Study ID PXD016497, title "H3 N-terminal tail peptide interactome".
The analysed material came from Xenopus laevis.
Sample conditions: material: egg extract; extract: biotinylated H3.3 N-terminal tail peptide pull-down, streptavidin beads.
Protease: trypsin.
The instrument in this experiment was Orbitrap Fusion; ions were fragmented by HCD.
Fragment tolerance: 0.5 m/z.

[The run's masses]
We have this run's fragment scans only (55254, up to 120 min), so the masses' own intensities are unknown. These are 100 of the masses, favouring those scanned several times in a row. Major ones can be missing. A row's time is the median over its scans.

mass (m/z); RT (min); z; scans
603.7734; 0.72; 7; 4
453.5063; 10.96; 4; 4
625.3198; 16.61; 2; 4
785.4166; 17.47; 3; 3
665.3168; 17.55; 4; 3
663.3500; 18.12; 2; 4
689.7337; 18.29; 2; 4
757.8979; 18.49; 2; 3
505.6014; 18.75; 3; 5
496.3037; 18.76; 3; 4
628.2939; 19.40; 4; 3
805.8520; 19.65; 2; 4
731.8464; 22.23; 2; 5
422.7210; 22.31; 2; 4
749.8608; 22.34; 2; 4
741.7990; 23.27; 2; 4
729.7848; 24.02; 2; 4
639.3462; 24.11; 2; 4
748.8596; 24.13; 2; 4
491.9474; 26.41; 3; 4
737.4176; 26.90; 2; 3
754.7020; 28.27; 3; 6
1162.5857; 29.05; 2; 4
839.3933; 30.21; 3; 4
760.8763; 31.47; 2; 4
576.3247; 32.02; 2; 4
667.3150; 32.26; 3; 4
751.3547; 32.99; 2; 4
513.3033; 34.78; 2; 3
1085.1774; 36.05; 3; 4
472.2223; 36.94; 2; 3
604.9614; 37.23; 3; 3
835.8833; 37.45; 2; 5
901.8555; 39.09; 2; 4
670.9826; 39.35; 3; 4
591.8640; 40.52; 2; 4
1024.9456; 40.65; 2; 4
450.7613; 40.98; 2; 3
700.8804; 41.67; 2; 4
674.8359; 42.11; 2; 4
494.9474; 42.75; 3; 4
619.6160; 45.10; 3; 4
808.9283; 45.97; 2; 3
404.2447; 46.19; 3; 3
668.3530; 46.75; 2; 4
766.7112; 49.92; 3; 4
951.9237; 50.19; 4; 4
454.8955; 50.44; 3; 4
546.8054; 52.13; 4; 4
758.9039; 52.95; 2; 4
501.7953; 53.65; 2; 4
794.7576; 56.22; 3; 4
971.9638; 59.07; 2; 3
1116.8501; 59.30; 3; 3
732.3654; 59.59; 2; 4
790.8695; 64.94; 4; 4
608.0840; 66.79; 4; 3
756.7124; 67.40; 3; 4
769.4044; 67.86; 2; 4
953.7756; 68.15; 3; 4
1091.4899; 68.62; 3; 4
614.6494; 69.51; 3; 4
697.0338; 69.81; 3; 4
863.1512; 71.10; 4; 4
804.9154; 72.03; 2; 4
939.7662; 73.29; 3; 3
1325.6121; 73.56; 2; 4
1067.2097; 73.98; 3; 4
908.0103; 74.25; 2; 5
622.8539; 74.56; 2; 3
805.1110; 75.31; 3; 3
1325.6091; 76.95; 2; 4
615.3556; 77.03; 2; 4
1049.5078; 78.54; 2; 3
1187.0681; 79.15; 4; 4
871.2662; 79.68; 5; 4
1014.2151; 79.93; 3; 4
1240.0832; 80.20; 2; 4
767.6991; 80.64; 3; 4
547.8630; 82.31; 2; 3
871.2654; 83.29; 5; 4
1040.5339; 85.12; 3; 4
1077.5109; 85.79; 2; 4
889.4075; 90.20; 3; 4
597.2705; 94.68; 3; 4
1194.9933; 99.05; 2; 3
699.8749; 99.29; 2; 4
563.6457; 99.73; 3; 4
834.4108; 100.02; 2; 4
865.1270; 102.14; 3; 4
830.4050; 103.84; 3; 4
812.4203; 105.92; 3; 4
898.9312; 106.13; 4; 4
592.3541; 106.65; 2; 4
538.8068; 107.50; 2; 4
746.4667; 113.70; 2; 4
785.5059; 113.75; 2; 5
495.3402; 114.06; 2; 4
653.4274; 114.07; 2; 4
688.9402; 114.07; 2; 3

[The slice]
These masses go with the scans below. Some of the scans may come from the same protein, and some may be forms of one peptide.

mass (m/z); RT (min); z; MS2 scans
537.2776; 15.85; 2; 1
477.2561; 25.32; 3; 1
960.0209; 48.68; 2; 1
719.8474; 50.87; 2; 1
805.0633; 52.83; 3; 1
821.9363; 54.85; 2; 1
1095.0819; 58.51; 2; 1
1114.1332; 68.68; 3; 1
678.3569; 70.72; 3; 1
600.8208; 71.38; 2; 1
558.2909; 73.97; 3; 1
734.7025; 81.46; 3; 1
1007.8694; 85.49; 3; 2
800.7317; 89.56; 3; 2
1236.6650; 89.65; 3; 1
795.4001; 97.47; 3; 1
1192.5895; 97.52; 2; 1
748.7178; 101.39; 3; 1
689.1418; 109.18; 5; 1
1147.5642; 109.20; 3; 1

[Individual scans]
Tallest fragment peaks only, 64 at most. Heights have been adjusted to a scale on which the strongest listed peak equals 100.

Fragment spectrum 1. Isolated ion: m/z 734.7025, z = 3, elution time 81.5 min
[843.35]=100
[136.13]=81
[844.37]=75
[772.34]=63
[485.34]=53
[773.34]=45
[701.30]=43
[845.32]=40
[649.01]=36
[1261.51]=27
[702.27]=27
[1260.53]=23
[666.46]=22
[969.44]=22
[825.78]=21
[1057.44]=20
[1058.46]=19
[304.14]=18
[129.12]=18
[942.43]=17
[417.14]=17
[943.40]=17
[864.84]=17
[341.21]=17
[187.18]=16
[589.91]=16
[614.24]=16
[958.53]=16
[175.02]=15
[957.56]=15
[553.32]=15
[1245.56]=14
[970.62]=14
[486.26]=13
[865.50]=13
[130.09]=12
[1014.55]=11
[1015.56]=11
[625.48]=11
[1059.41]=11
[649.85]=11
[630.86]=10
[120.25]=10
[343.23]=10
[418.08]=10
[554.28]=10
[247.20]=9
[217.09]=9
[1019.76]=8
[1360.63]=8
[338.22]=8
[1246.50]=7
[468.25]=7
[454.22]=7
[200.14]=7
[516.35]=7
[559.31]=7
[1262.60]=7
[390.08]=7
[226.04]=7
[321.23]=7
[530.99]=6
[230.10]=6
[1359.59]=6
What it could be: {"AGYPDKIVIGMDVAASEFYR": "near certain, 99%"}
Annotation: 129.12 (b2), 136.13 (immonium Y), 175.02 (y1), 321.23 (y2-NH3), 338.22 (y2), 468.25 (y3-NH3), 485.34 (y3), 486.26 (y3 isotope), 614.24 (y4), 630.86 (b12++), 701.30 (y5), 772.34 (y6), 843.35 (y7), 942.43 (y8), 957.56 (b9), 1014.55 (b10), 1057.44 (y9), 1245.56 (y11), 1246.50 (y11 isotope), 1260.53 (b12), 1359.59 (b13)

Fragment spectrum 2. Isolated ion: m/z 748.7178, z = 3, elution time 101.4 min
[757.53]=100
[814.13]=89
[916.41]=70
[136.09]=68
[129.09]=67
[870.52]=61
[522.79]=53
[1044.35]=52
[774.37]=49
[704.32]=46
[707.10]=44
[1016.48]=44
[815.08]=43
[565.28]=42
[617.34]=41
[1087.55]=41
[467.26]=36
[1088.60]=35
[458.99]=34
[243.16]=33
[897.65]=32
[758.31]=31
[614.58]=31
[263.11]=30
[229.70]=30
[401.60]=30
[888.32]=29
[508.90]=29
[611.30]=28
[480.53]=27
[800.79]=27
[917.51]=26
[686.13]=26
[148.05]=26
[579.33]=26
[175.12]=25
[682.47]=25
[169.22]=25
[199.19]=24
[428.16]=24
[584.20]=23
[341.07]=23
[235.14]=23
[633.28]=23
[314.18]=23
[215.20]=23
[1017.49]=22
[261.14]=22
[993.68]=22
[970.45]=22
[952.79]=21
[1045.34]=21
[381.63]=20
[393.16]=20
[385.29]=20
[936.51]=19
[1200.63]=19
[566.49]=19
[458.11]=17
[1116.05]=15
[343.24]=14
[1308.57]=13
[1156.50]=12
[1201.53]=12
What it could be: {"PSRYISPDQLAELYMSFVK": "near certain, 99%"}
Annotation: 129.09 (y1-H2O), 136.09 (immonium Y), 341.07 (b3), 393.16 (y3), 458.99 (b8++), 508.90 (y8++), 522.79 (b9++), 579.33 (b10++), 611.30 (y5), 614.58 (b11++), 617.34 (b5), 704.32 (b6), 774.37 (y6), 814.13 (y14++), 916.41 (b8), 917.51 (b8 isotope), 952.79 (y16++), 1016.48 (y8), 1017.49 (y8 isotope), 1044.35 (b9), 1045.34 (b9 isotope), 1087.55 (y9), 1088.60 (y9 isotope), 1200.63 (y10), 1201.53 (y10 isotope)

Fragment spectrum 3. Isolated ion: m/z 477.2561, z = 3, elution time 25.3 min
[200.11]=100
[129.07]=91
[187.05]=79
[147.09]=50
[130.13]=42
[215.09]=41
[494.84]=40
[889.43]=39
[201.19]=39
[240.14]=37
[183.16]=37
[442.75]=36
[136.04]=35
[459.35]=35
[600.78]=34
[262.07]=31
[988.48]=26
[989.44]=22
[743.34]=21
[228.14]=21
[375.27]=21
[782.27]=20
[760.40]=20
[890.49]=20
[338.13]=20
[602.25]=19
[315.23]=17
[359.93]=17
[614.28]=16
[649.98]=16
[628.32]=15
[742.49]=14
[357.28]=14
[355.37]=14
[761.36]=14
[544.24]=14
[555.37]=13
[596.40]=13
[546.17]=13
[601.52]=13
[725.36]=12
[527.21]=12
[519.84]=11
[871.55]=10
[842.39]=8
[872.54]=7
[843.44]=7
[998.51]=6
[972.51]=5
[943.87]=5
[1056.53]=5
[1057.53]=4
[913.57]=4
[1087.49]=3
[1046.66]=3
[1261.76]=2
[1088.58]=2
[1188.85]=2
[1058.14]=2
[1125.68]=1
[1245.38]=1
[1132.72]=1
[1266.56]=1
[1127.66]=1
What it could be: {"NLDVVEQEKIDK": "near certain, 99%"}
Annotation: 129.07 (y1-H2O), 147.09 (y1), 200.11 (a2), 228.14 (b2), 262.07 (y2), 315.23 (a3), 357.28 (y3-H2O or y9-H2O+++), 375.27 (y3), 494.84 (y8++), 544.24 (y9++), 602.25 (y10++), 614.28 (y5-H2O), 743.34 (y6-NH3), 760.40 (y6), 889.43 (y7), 890.49 (y7 isotope), 988.48 (y8), 1087.49 (y9), 1088.58 (y9 isotope)

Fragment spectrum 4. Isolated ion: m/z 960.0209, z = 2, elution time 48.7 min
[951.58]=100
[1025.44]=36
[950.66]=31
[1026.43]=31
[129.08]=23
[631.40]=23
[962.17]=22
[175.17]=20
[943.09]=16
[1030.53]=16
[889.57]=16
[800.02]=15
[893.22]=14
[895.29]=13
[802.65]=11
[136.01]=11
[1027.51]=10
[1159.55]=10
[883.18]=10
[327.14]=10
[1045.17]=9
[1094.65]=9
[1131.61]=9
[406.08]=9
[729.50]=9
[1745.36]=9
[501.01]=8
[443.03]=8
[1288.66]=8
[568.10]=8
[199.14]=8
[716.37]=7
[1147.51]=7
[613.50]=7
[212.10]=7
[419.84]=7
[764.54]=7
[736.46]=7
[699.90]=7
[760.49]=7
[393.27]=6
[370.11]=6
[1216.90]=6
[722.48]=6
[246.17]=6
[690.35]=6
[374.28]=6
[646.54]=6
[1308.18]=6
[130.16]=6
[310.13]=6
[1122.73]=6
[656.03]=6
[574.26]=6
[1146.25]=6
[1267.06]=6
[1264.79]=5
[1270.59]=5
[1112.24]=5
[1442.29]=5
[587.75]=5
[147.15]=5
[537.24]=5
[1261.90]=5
What it could be: {"YNQLLRIEEELGSKAR": "near certain, 99%"}
Annotation: 175.17 (y1), 246.17 (y2), 374.28 (y3), 406.08 (b3), 501.01 (y9-H2O++), 613.50 (y6-H2O), 631.40 (y6), 889.57 (y8), 950.66 (parent-H2O++), 1030.53 (b8), 1131.61 (y10), 1159.55 (b9), 1288.66 (b10)

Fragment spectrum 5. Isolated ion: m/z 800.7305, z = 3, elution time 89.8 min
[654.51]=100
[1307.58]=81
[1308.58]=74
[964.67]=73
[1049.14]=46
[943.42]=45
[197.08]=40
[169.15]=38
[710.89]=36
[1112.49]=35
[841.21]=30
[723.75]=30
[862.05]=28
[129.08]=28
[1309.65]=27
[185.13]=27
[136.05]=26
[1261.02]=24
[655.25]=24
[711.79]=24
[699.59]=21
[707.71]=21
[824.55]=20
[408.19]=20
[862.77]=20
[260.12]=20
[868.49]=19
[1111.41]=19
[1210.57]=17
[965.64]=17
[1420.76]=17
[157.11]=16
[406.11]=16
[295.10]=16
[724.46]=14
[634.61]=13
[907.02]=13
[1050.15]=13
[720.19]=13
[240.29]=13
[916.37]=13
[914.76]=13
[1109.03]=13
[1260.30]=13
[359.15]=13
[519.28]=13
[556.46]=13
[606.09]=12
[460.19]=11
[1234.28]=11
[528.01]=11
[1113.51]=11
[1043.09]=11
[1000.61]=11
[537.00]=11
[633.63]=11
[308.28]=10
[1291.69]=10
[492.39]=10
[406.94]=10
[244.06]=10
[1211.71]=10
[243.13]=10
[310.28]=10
What it could be: {"LAMQEFM(ox)ILPVGADSFKEAMR": "very likely, 85%", "LAM(ox)QEFMILPVGADSFKEAMR": "long shot, 10%"}
Annotation, taking the likeliest candidate: 157.11 (a2 or y1-H2O), 185.13 (b2), 359.15 (y3-H2O), 492.39 (y8++), 528.01 (y9++), 556.46 (y10++), 606.09 (y11++), 654.51 (y12++), 710.89 (y13++), 720.19 (b6), 841.21 (y15++), 868.49 (y7), 914.76 (y16++), 1043.09 (y18++), 1109.03 (y19++), 1111.41 (y10), 1210.57 (y11), 1211.71 (y11 isotope), 1307.58 (y12), 1308.58 (y12 isotope), 1420.76 (y13)

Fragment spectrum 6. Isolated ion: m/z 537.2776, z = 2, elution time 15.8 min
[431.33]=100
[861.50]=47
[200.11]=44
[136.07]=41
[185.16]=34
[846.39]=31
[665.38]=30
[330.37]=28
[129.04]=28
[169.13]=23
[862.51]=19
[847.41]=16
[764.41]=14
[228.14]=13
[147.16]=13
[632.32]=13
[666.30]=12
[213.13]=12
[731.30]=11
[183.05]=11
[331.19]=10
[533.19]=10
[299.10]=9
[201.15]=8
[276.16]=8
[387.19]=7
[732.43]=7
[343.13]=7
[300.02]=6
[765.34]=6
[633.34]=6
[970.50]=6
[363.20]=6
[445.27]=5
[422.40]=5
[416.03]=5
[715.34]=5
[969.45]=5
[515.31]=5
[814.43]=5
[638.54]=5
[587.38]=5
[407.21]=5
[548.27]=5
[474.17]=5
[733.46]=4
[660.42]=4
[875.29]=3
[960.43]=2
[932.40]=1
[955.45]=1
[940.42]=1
Relative to scan 3, this peptide measures about 356.21 Da lighter. Recurring here: that scan's b2 and y1. Shifted by that mass: that scan's y7 to 533.19 (y4 here), y8 to 632.32 (y5 here), y9 to 731.30 (y6 here).
What it could be: {"NLDVVEQEK": "near certain, 99%"}
Annotation: 129.04 (y1-H2O), 147.16 (y1), 200.11 (a2), 228.14 (b2), 276.16 (y2), 343.13 (b3), 387.19 (y3-NH3), 515.31 (y4-H2O), 533.19 (y4), 632.32 (y5), 633.34 (y5 isotope), 731.30 (y6), 846.39 (y7), 847.41 (y7 isotope)

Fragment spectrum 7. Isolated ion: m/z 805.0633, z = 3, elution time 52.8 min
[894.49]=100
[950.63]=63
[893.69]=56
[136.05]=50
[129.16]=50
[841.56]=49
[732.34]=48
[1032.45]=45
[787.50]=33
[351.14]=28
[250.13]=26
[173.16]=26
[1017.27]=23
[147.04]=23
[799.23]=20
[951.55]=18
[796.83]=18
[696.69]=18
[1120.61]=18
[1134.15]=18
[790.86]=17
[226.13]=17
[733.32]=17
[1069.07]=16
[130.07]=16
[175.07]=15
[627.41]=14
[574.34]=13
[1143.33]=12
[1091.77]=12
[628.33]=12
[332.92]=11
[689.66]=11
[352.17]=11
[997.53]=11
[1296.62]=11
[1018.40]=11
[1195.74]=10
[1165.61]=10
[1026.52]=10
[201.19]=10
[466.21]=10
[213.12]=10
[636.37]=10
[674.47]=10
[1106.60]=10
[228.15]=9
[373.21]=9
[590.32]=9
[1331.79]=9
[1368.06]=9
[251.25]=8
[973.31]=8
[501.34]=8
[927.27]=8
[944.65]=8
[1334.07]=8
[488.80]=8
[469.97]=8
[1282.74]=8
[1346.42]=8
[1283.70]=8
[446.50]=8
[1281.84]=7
What it could be: {"AREIFDSRGNPTVEVDLYTCK": "near certain, 99%"}
Annotation: 129.16 (y1-H2O), 136.05 (immonium Y), 147.04 (y1), 228.15 (b2), 250.13 (y2), 351.14 (y3), 627.41 (y5), 732.34 (b6), 733.32 (b6 isotope), 799.23 (parent-H2O+++), 841.56 (y15++), 893.69 (b16++), 950.63 (b17++), 1032.45 (b9), 1134.15 (b20++)

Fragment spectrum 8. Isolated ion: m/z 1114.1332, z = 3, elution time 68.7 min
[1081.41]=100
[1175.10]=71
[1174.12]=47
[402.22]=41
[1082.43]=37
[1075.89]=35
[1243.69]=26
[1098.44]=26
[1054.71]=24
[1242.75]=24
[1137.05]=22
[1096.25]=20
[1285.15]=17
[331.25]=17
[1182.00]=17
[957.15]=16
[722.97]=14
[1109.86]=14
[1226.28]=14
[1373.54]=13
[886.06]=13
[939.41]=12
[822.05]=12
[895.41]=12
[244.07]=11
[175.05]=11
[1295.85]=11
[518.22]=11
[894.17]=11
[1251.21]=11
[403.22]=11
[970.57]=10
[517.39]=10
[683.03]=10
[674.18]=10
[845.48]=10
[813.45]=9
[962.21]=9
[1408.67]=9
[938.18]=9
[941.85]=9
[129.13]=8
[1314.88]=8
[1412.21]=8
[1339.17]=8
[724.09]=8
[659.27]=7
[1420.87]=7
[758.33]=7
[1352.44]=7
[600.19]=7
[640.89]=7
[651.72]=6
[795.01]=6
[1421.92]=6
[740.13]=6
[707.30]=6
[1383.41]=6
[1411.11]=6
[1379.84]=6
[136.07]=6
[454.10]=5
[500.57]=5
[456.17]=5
What it could be: no peptide assigned

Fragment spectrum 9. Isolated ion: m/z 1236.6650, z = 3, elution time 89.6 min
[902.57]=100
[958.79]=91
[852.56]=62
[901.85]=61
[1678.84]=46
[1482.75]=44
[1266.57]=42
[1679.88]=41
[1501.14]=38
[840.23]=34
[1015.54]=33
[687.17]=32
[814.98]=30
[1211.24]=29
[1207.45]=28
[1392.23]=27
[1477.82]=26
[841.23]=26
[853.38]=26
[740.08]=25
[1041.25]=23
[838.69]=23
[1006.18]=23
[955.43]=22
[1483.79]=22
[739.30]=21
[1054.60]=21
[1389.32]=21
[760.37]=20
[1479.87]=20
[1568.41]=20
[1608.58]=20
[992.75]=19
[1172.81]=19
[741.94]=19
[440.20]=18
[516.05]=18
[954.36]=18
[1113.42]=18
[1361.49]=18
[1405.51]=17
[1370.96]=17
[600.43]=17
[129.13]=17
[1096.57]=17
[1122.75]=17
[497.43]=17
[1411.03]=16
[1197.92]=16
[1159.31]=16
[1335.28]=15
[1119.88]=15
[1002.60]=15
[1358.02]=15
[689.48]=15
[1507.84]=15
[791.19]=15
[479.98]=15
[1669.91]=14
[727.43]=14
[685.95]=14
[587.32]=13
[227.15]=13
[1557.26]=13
What it could be: {"GVPLYRHIADLAGNPEVILPVPAFNVINGGSHAGNK with an M+1 precursor": "very likely, 85%"}
Annotation: 129.13 (a2 or y1-H2O), 727.43 (y8), 739.30 (b14++), 741.94 (y15++), 840.23 (y17++), 852.56 (b16++), 901.85 (b17++), 954.36 (y10), 958.79 (b18++), 1002.60 (y20++), 1006.18 (b19-H2O++), 1015.54 (b19++), 1113.42 (b21++), 1122.75 (b10), 1172.81 (y23++), 1477.82 (b14), 1482.75 (y15), 1483.79 (y15 isotope), 1678.84 (y17), 1679.88 (y17 isotope)

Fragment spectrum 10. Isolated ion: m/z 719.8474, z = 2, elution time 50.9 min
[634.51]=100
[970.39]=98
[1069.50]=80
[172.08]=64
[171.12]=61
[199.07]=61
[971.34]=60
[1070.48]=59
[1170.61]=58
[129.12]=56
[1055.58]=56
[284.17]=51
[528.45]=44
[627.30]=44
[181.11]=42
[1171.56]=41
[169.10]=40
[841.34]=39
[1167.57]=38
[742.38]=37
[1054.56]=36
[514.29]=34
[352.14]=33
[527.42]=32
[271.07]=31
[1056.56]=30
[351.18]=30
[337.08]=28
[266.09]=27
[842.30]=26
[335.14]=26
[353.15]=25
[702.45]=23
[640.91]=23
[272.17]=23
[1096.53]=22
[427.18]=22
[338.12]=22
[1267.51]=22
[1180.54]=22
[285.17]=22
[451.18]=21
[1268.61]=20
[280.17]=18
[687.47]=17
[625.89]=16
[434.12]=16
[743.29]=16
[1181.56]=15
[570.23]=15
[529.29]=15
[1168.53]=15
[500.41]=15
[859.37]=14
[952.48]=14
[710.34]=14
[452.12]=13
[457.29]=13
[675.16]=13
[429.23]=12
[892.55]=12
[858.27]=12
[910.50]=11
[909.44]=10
What it could be: {"GNPTVEVDLYTCK": "near certain, 99%"}
Annotation: 129.12 (y1-H2O), 172.08 (b2), 351.18 (y3), 352.14 (b4-H2O), 451.18 (b5-H2O), 514.29 (y4), 627.30 (y5), 634.51 (y11++), 742.38 (y6), 743.29 (y6 isotope), 841.34 (y7), 842.30 (y7 isotope), 952.48 (y8-H2O), 970.39 (y8), 971.34 (y8 isotope), 1069.50 (y9), 1070.48 (y9 isotope), 1170.61 (y10), 1171.56 (y10 isotope), 1267.51 (y11), 1268.61 (y11 isotope)

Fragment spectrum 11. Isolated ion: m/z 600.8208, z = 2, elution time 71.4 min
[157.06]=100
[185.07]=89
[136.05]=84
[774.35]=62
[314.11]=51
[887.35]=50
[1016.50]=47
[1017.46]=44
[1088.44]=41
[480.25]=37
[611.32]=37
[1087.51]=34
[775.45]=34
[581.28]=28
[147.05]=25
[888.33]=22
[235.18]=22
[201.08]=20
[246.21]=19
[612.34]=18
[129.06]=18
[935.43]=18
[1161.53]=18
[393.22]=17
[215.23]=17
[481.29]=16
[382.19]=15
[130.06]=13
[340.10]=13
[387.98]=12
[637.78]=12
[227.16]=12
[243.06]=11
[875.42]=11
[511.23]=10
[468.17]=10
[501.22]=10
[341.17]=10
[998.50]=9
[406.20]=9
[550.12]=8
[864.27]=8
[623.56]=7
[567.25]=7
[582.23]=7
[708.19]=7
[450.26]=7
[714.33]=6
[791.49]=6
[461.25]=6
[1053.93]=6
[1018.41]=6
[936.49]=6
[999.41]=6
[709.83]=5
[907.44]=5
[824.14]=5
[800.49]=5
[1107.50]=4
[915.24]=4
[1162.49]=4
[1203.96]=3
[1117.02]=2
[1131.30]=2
Compared with scan 2, this peptide measures about 1043.50 Da lighter. Recurring here: scan 2's y3, y5, y6, y8 and y9.
What it could be: {"LAELYMSFVK": "near certain, 99%"}
Annotation: 129.06 (y1-H2O), 136.05 (immonium Y), 147.05 (y1), 157.06 (a2), 185.07 (b2), 246.21 (y2), 314.11 (b3), 387.98 (y6++), 393.22 (y3), 480.25 (y4), 481.29 (y4 isotope), 611.32 (y5), 612.34 (y5 isotope), 774.35 (y6), 775.45 (y6 isotope), 887.35 (y7), 888.33 (y7 isotope), 998.50 (y8-H2O), 1016.50 (y8), 1087.51 (y9)

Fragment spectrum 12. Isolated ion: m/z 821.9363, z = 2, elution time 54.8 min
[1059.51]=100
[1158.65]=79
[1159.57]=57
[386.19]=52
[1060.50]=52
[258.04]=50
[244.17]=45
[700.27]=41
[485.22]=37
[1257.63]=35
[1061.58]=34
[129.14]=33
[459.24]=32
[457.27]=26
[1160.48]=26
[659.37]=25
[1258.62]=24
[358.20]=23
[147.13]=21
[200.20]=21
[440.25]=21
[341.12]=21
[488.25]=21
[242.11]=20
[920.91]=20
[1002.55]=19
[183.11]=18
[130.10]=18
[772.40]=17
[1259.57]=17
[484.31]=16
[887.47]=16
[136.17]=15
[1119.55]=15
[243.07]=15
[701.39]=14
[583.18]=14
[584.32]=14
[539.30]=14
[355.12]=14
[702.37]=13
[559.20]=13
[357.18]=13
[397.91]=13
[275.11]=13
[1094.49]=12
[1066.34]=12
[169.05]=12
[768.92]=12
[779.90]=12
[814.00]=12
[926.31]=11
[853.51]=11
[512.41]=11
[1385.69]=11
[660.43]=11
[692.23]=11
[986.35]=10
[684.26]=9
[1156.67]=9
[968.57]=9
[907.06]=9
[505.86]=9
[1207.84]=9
What it could be: {"SGIQVVGDDLTVTNPK": "near certain, 99%"}
Annotation: 129.14 (y1-H2O), 147.13 (y1), 244.17 (y2), 258.04 (b3), 341.12 (y3-NH3), 358.20 (y3), 386.19 (b4), 457.27 (a5), 459.24 (y4), 485.22 (b5), 584.32 (b6), 659.37 (y6), 660.43 (y6 isotope), 772.40 (y7), 887.47 (y8), 1002.55 (y9), 1059.51 (y10), 1060.50 (y10 isotope), 1158.65 (y11), 1159.57 (y11 isotope), 1257.63 (y12), 1258.62 (y12 isotope), 1385.69 (y13)

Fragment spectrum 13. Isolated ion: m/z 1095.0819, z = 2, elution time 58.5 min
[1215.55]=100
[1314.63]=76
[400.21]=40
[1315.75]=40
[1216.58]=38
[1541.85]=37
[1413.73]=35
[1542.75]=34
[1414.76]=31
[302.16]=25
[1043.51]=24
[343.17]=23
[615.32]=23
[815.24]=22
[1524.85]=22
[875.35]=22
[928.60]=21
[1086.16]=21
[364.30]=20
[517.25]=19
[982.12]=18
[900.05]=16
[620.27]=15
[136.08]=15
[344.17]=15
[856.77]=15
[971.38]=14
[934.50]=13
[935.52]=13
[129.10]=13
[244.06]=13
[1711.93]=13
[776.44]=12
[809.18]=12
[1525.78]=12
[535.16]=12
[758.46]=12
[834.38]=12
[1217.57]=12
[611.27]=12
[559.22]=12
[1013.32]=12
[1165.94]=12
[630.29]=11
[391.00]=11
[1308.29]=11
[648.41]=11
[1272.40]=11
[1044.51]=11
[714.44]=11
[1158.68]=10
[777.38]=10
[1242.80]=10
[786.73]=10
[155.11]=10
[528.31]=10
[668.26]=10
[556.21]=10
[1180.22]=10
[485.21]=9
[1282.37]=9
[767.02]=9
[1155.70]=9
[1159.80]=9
What it could be: {"FTAASGIQVVGDDLTVTNPKR": "very likely, 95%"}
Annotation: 302.16 (b3-H2O), 391.00 (b4), 400.21 (y3), 517.25 (b6-H2O), 535.16 (b6), 615.32 (y5), 620.27 (a7), 630.29 (b7-H2O), 648.41 (b7), 714.44 (y6), 758.46 (b8-H2O), 776.44 (b8), 875.35 (b9), 900.05 (y17++), 928.60 (y8), 1043.51 (y9), 1044.51 (y9 isotope), 1086.16 (parent-H2O++), 1158.68 (y10), 1159.80 (y10 isotope), 1215.55 (y11), 1216.58 (y11 isotope), 1314.63 (y12), 1315.75 (y12 isotope), 1413.73 (y13), 1414.76 (y13 isotope), 1541.85 (y14), 1542.75 (y14 isotope), 1711.93 (y16)

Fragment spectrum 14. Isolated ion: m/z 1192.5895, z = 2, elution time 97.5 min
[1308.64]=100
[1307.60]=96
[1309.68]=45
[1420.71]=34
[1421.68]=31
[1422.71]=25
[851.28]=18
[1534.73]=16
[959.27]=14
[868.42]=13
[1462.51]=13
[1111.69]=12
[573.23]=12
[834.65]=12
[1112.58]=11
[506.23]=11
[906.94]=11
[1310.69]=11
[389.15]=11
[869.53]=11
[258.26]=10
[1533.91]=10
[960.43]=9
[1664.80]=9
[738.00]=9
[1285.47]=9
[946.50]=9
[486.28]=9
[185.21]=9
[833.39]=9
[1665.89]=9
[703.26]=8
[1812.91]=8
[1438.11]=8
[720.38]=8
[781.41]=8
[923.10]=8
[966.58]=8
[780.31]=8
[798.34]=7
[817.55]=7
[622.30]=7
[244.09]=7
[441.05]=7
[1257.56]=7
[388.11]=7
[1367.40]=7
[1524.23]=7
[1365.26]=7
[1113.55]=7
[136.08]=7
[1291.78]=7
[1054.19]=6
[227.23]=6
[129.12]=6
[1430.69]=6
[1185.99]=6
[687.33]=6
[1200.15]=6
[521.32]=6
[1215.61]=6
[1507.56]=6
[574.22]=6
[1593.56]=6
Relative to scan 5, this peptide measures about 16.01 Da lighter. Shared peaks include that scan's b2, b6, y7, y10, y12 and y13. Moved by the same mass, divided by the ion's charge: scan 5's y16++ to 906.94.
What it could be: {"LAMQEFMILPVGADSFKEAMR": "near certain, 99%"}
Annotation: 185.21 (b2), 506.23 (y4), 573.23 (b5), 574.22 (b5 isotope), 703.26 (b6-NH3), 720.38 (b6), 781.41 (y6), 833.39 (b7-H2O), 851.28 (b7), 868.42 (y7), 906.94 (y16++), 946.50 (b8-H2O), 1111.69 (y10), 1307.60 (y12), 1420.71 (y13), 1421.68 (y13 isotope), 1533.91 (y14), 1664.80 (y15), 1665.89 (y15 isotope)

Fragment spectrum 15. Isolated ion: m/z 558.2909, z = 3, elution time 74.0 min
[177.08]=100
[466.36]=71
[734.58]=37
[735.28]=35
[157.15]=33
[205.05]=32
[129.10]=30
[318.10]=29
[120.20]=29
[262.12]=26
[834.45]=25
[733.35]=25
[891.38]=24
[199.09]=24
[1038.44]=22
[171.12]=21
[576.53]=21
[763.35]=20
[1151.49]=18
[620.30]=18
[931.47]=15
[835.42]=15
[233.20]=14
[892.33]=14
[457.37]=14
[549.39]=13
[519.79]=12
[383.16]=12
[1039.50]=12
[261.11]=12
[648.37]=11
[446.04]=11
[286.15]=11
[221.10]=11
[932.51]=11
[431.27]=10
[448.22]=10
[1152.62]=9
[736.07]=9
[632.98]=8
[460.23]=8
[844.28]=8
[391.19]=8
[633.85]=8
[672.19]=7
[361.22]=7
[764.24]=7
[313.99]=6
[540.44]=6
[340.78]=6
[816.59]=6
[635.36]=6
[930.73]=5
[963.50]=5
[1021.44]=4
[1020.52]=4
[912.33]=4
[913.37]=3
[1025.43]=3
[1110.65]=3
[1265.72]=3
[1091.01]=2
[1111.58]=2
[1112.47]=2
What it could be: {"GFGFILFKDAESVDK": "near certain, 99%"}
Annotation: 129.10 (y1-H2O), 177.08 (a2), 205.05 (b2), 262.12 (y2 or b3), 318.10 (b6++), 361.22 (y3), 391.19 (b4-H2O), 431.27 (y4-NH3), 448.22 (y4), 519.79 (y9++), 576.53 (y10++), 632.98 (y11++), 635.36 (b6), 648.37 (y6), 734.58 (y13++), 763.35 (y7), 764.24 (y7 isotope), 891.38 (y8), 892.33 (y8 isotope), 1020.52 (y9-H2O), 1021.44 (y9-NH3), 1025.43 (b9), 1038.44 (y9), 1039.50 (y9 isotope), 1151.49 (y10), 1152.62 (y10 isotope)

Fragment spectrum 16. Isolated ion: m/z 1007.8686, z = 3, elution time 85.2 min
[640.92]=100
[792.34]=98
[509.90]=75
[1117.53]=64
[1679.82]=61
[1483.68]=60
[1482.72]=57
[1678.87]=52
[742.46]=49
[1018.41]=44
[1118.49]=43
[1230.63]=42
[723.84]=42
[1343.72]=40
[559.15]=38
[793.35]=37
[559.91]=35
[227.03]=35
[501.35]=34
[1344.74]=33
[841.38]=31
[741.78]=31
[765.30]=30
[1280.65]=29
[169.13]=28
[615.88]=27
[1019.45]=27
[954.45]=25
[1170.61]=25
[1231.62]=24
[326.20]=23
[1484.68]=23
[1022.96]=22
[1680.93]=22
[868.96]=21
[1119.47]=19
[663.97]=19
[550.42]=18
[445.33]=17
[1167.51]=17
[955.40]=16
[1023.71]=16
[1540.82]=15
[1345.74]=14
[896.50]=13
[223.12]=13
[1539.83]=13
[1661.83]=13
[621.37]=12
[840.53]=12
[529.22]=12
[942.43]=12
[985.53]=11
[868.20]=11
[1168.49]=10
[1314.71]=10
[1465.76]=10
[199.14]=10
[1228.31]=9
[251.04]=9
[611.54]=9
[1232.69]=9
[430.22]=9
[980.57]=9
What it could be: {"HIADLAGNPEVILPVPAFNVINGGSHAGNK": "near certain, 99%"}
Annotation: 223.12 (a2), 251.04 (b2), 445.33 (b9++), 509.90 (b10++), 550.42 (b5 or b11-H2O++), 559.15 (b11++), 615.88 (b12++), 621.37 (b6), 741.78 (y15++), 792.34 (b8), 793.35 (b8 isotope), 841.38 (y9), 896.50 (y18++), 954.45 (y10), 955.40 (y10 isotope), 985.53 (b19++), 1018.41 (b10), 1019.45 (b10 isotope), 1117.53 (b11), 1118.49 (b11 isotope), 1167.51 (y12), 1168.49 (y12 isotope), 1230.63 (b12), 1231.62 (b12 isotope), 1314.71 (y13), 1343.72 (b13), 1344.74 (b13 isotope), 1482.72 (y15), 1483.68 (y15 isotope), 1539.83 (b15), 1540.82 (b15 isotope), 1661.83 (y17-NH3), 1678.87 (y17), 1679.82 (y17 isotope)

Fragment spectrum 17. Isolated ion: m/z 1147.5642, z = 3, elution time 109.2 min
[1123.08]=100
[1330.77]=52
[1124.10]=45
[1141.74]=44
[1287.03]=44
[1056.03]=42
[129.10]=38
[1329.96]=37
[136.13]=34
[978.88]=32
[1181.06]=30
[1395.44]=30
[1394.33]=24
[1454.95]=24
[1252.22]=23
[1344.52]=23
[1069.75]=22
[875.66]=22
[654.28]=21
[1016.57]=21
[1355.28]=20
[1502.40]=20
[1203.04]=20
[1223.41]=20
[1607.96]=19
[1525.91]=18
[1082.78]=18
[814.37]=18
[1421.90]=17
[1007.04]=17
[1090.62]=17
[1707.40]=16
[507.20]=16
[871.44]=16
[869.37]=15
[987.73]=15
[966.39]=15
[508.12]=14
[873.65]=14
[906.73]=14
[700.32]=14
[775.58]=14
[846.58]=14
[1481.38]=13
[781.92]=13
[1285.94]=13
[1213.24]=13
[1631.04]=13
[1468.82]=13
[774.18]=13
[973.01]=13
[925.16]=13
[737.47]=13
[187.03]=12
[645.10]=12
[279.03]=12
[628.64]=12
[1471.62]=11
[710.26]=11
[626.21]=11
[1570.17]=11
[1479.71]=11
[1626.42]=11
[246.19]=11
Compared with scan 2, the neutral mass is about 1196.54 Da heavier. Recurring here: that scan's y6 and y8. Shifted by that mass, divided by the ion's charge: that scan's b11++ to 1213.24 (b21++ here).
What it could be: {"YDLDFKSPDDPSRYISPDQ(deam)LAELYMSFVK": "toss-up, 60%", "YDLDFKSPDDPSRYISPDQLAELYMSFVK with an M+1 precursor": "long shot, 20%"}
Annotation, taking the likeliest candidate: 129.10 (y1-H2O), 136.13 (immonium Y), 246.19 (y2), 279.03 (b2), 507.20 (b4), 654.28 (b5), 774.18 (y6), 869.37 (b7), 871.44 (y15++), 966.39 (b8), 978.88 (y25+++), 1016.57 (y8), 1123.08 (y19++), 1141.74 (parent-H2O+++), 1181.06 (y20++), 1213.24 (b21++), 1287.03 (y22++), 1329.96 (y11 or y23++), 1394.33 (y24++), 1481.38 (b25++)

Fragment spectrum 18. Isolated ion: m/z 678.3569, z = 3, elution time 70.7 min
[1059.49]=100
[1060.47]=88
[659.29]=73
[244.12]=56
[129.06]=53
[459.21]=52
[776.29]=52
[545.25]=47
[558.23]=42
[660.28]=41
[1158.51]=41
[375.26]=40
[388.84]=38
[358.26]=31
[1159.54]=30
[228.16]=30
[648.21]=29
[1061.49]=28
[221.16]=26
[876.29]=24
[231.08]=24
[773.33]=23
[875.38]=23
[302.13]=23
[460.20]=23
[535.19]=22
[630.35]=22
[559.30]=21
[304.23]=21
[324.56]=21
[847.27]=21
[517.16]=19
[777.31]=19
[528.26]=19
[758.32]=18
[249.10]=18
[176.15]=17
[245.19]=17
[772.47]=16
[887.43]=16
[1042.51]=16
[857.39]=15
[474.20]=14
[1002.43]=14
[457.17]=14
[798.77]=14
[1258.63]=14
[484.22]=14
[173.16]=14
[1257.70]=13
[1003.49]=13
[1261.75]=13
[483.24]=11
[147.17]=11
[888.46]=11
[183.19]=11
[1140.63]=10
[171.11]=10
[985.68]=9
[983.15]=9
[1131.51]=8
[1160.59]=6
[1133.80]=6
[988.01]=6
What it could be: unidentified

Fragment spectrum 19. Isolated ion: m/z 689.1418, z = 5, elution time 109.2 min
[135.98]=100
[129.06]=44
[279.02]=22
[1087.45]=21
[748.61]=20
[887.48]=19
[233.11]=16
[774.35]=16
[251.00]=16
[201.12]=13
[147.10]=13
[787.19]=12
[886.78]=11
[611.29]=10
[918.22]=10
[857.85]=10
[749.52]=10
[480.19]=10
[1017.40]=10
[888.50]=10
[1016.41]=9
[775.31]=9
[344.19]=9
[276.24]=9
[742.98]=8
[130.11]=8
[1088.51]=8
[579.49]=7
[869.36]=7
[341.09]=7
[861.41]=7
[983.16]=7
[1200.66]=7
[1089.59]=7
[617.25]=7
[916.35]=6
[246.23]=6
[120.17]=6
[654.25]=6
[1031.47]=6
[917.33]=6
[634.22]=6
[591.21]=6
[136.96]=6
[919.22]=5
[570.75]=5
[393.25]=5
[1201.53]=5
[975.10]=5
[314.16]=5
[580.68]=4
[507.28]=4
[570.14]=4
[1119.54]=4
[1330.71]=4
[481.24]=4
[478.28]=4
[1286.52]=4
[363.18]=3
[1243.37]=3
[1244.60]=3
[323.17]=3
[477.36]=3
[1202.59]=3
What it could be: {"YDLDFKSPDDPSRYISPDQLAELYMSFVK with an M+2 precursor": "very likely, 85%"}
Annotation: 120.17 (immonium F), 129.06 (y1-H2O), 135.98 (immonium Y), 147.10 (y1), 246.23 (y2), 251.00 (a2), 279.02 (b2), 393.25 (y3), 480.19 (y4), 481.24 (y4 isotope), 507.28 (b4), 611.29 (y5), 654.25 (b5), 742.98 (y19-H2O+++ or y19-NH3+++), 774.35 (y6), 775.31 (y6 isotope), 787.19 (y20+++), 857.85 (y22+++), 886.78 (y23+++), 887.48 (y7), 888.50 (y7 isotope), 1016.41 (y8), 1087.45 (y9), 1088.51 (y9 isotope), 1200.66 (y10), 1201.53 (y10 isotope)

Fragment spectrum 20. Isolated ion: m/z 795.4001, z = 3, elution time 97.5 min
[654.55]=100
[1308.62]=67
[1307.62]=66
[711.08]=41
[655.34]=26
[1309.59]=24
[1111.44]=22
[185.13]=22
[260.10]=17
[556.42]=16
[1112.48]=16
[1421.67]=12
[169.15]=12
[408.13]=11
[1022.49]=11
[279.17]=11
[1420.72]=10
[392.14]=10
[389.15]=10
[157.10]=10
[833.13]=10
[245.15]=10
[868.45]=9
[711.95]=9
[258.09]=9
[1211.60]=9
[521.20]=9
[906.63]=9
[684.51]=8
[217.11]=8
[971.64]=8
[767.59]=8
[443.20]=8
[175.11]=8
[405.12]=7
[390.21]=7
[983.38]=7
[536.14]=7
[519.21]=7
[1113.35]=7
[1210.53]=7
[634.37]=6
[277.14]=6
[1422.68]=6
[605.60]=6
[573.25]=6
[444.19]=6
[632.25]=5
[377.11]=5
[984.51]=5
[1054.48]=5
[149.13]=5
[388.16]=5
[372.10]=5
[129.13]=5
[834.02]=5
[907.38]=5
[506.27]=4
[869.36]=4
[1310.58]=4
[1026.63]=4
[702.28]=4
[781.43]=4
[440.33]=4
The same neutral mass as scan 14, in a different charge state and at about the same time. The peaks in common include scan 14's b5, y4, y6, y7, y10, y12, y13 and y16++.
What it could be: {"LAMQEFMILPVGADSFKEAMR": "near certain, 99%"}
Annotation: 157.10 (a2 or y1-H2O), 175.11 (y1), 185.13 (b2), 377.11 (y3), 506.27 (y4), 556.42 (y10++), 573.25 (b5), 634.37 (y5), 654.55 (y12++), 711.08 (y13++), 767.59 (y14++), 781.43 (y6), 833.13 (y15++), 868.45 (y7), 869.36 (y7 isotope), 906.63 (y16++), 983.38 (y8), 984.51 (y8 isotope), 1054.48 (y9), 1111.44 (y10), 1112.48 (y10 isotope), 1210.53 (y11), 1307.62 (y12), 1308.62 (y12 isotope), 1420.72 (y13)

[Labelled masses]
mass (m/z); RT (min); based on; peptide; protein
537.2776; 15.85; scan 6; NLDVVEQEK; eno1 (or a close relative)
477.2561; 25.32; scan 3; NLDVVEQEKIDK; eno1 (or a close relative)
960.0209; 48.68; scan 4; YNQLLRIEEELGSKAR; eno1
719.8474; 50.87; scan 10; GNPTVEVDLYTCK; eno1
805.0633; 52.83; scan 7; AREIFDSRGNPTVEVDLYTCK; eno1
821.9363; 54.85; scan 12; SGIQVVGDDLTVTNPK; eno1
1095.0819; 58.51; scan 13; FTAASGIQVVGDDLTVTNPKR; eno1
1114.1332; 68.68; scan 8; no label; -
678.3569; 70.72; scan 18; no label; -
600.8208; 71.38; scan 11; LAELYMSFVK; eno1
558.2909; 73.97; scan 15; GFGFILFKDAESVDK; a variant or close relative of hnrnpab.S
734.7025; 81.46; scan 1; AGYPDKIVIGMDVAASEFYR; eno1
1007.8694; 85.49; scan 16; HIADLAGNPEVILPVPAFNVINGGSHAGNK; eno1
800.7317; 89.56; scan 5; LAMQEFM(ox)ILPVGADSFKEAMR (site uncertain); eno1
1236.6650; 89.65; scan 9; GVPLYRHIADLAGNPEVILPVPAFNVINGGSHAGNK with an M+1 precursor; eno1
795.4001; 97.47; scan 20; LAMQEFMILPVGADSFKEAMR; eno1
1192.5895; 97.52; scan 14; LAMQEFMILPVGADSFKEAMR; eno1
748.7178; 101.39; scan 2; PSRYISPDQLAELYMSFVK; a variant or close relative of eno1
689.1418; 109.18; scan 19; YDLDFKSPDDPSRYISPDQLAELYMSFVK with an M+2 precursor; a variant or close relative of eno1
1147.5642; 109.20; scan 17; YDLDFKSPDDPSRYISPDQ(deam)LAELYMSFVK (uncertain); a variant or close relative of eno1, if the peptide is right

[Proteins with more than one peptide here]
- Scans 1, 2, 3, 4, 5, 6, 7, 9, 10, 11, 12, 13, 14, 16, 19 and 20: 14 peptides of Alpha-enolase (eno1, P08734) or of its close relatives. Scan 17 may belong here too.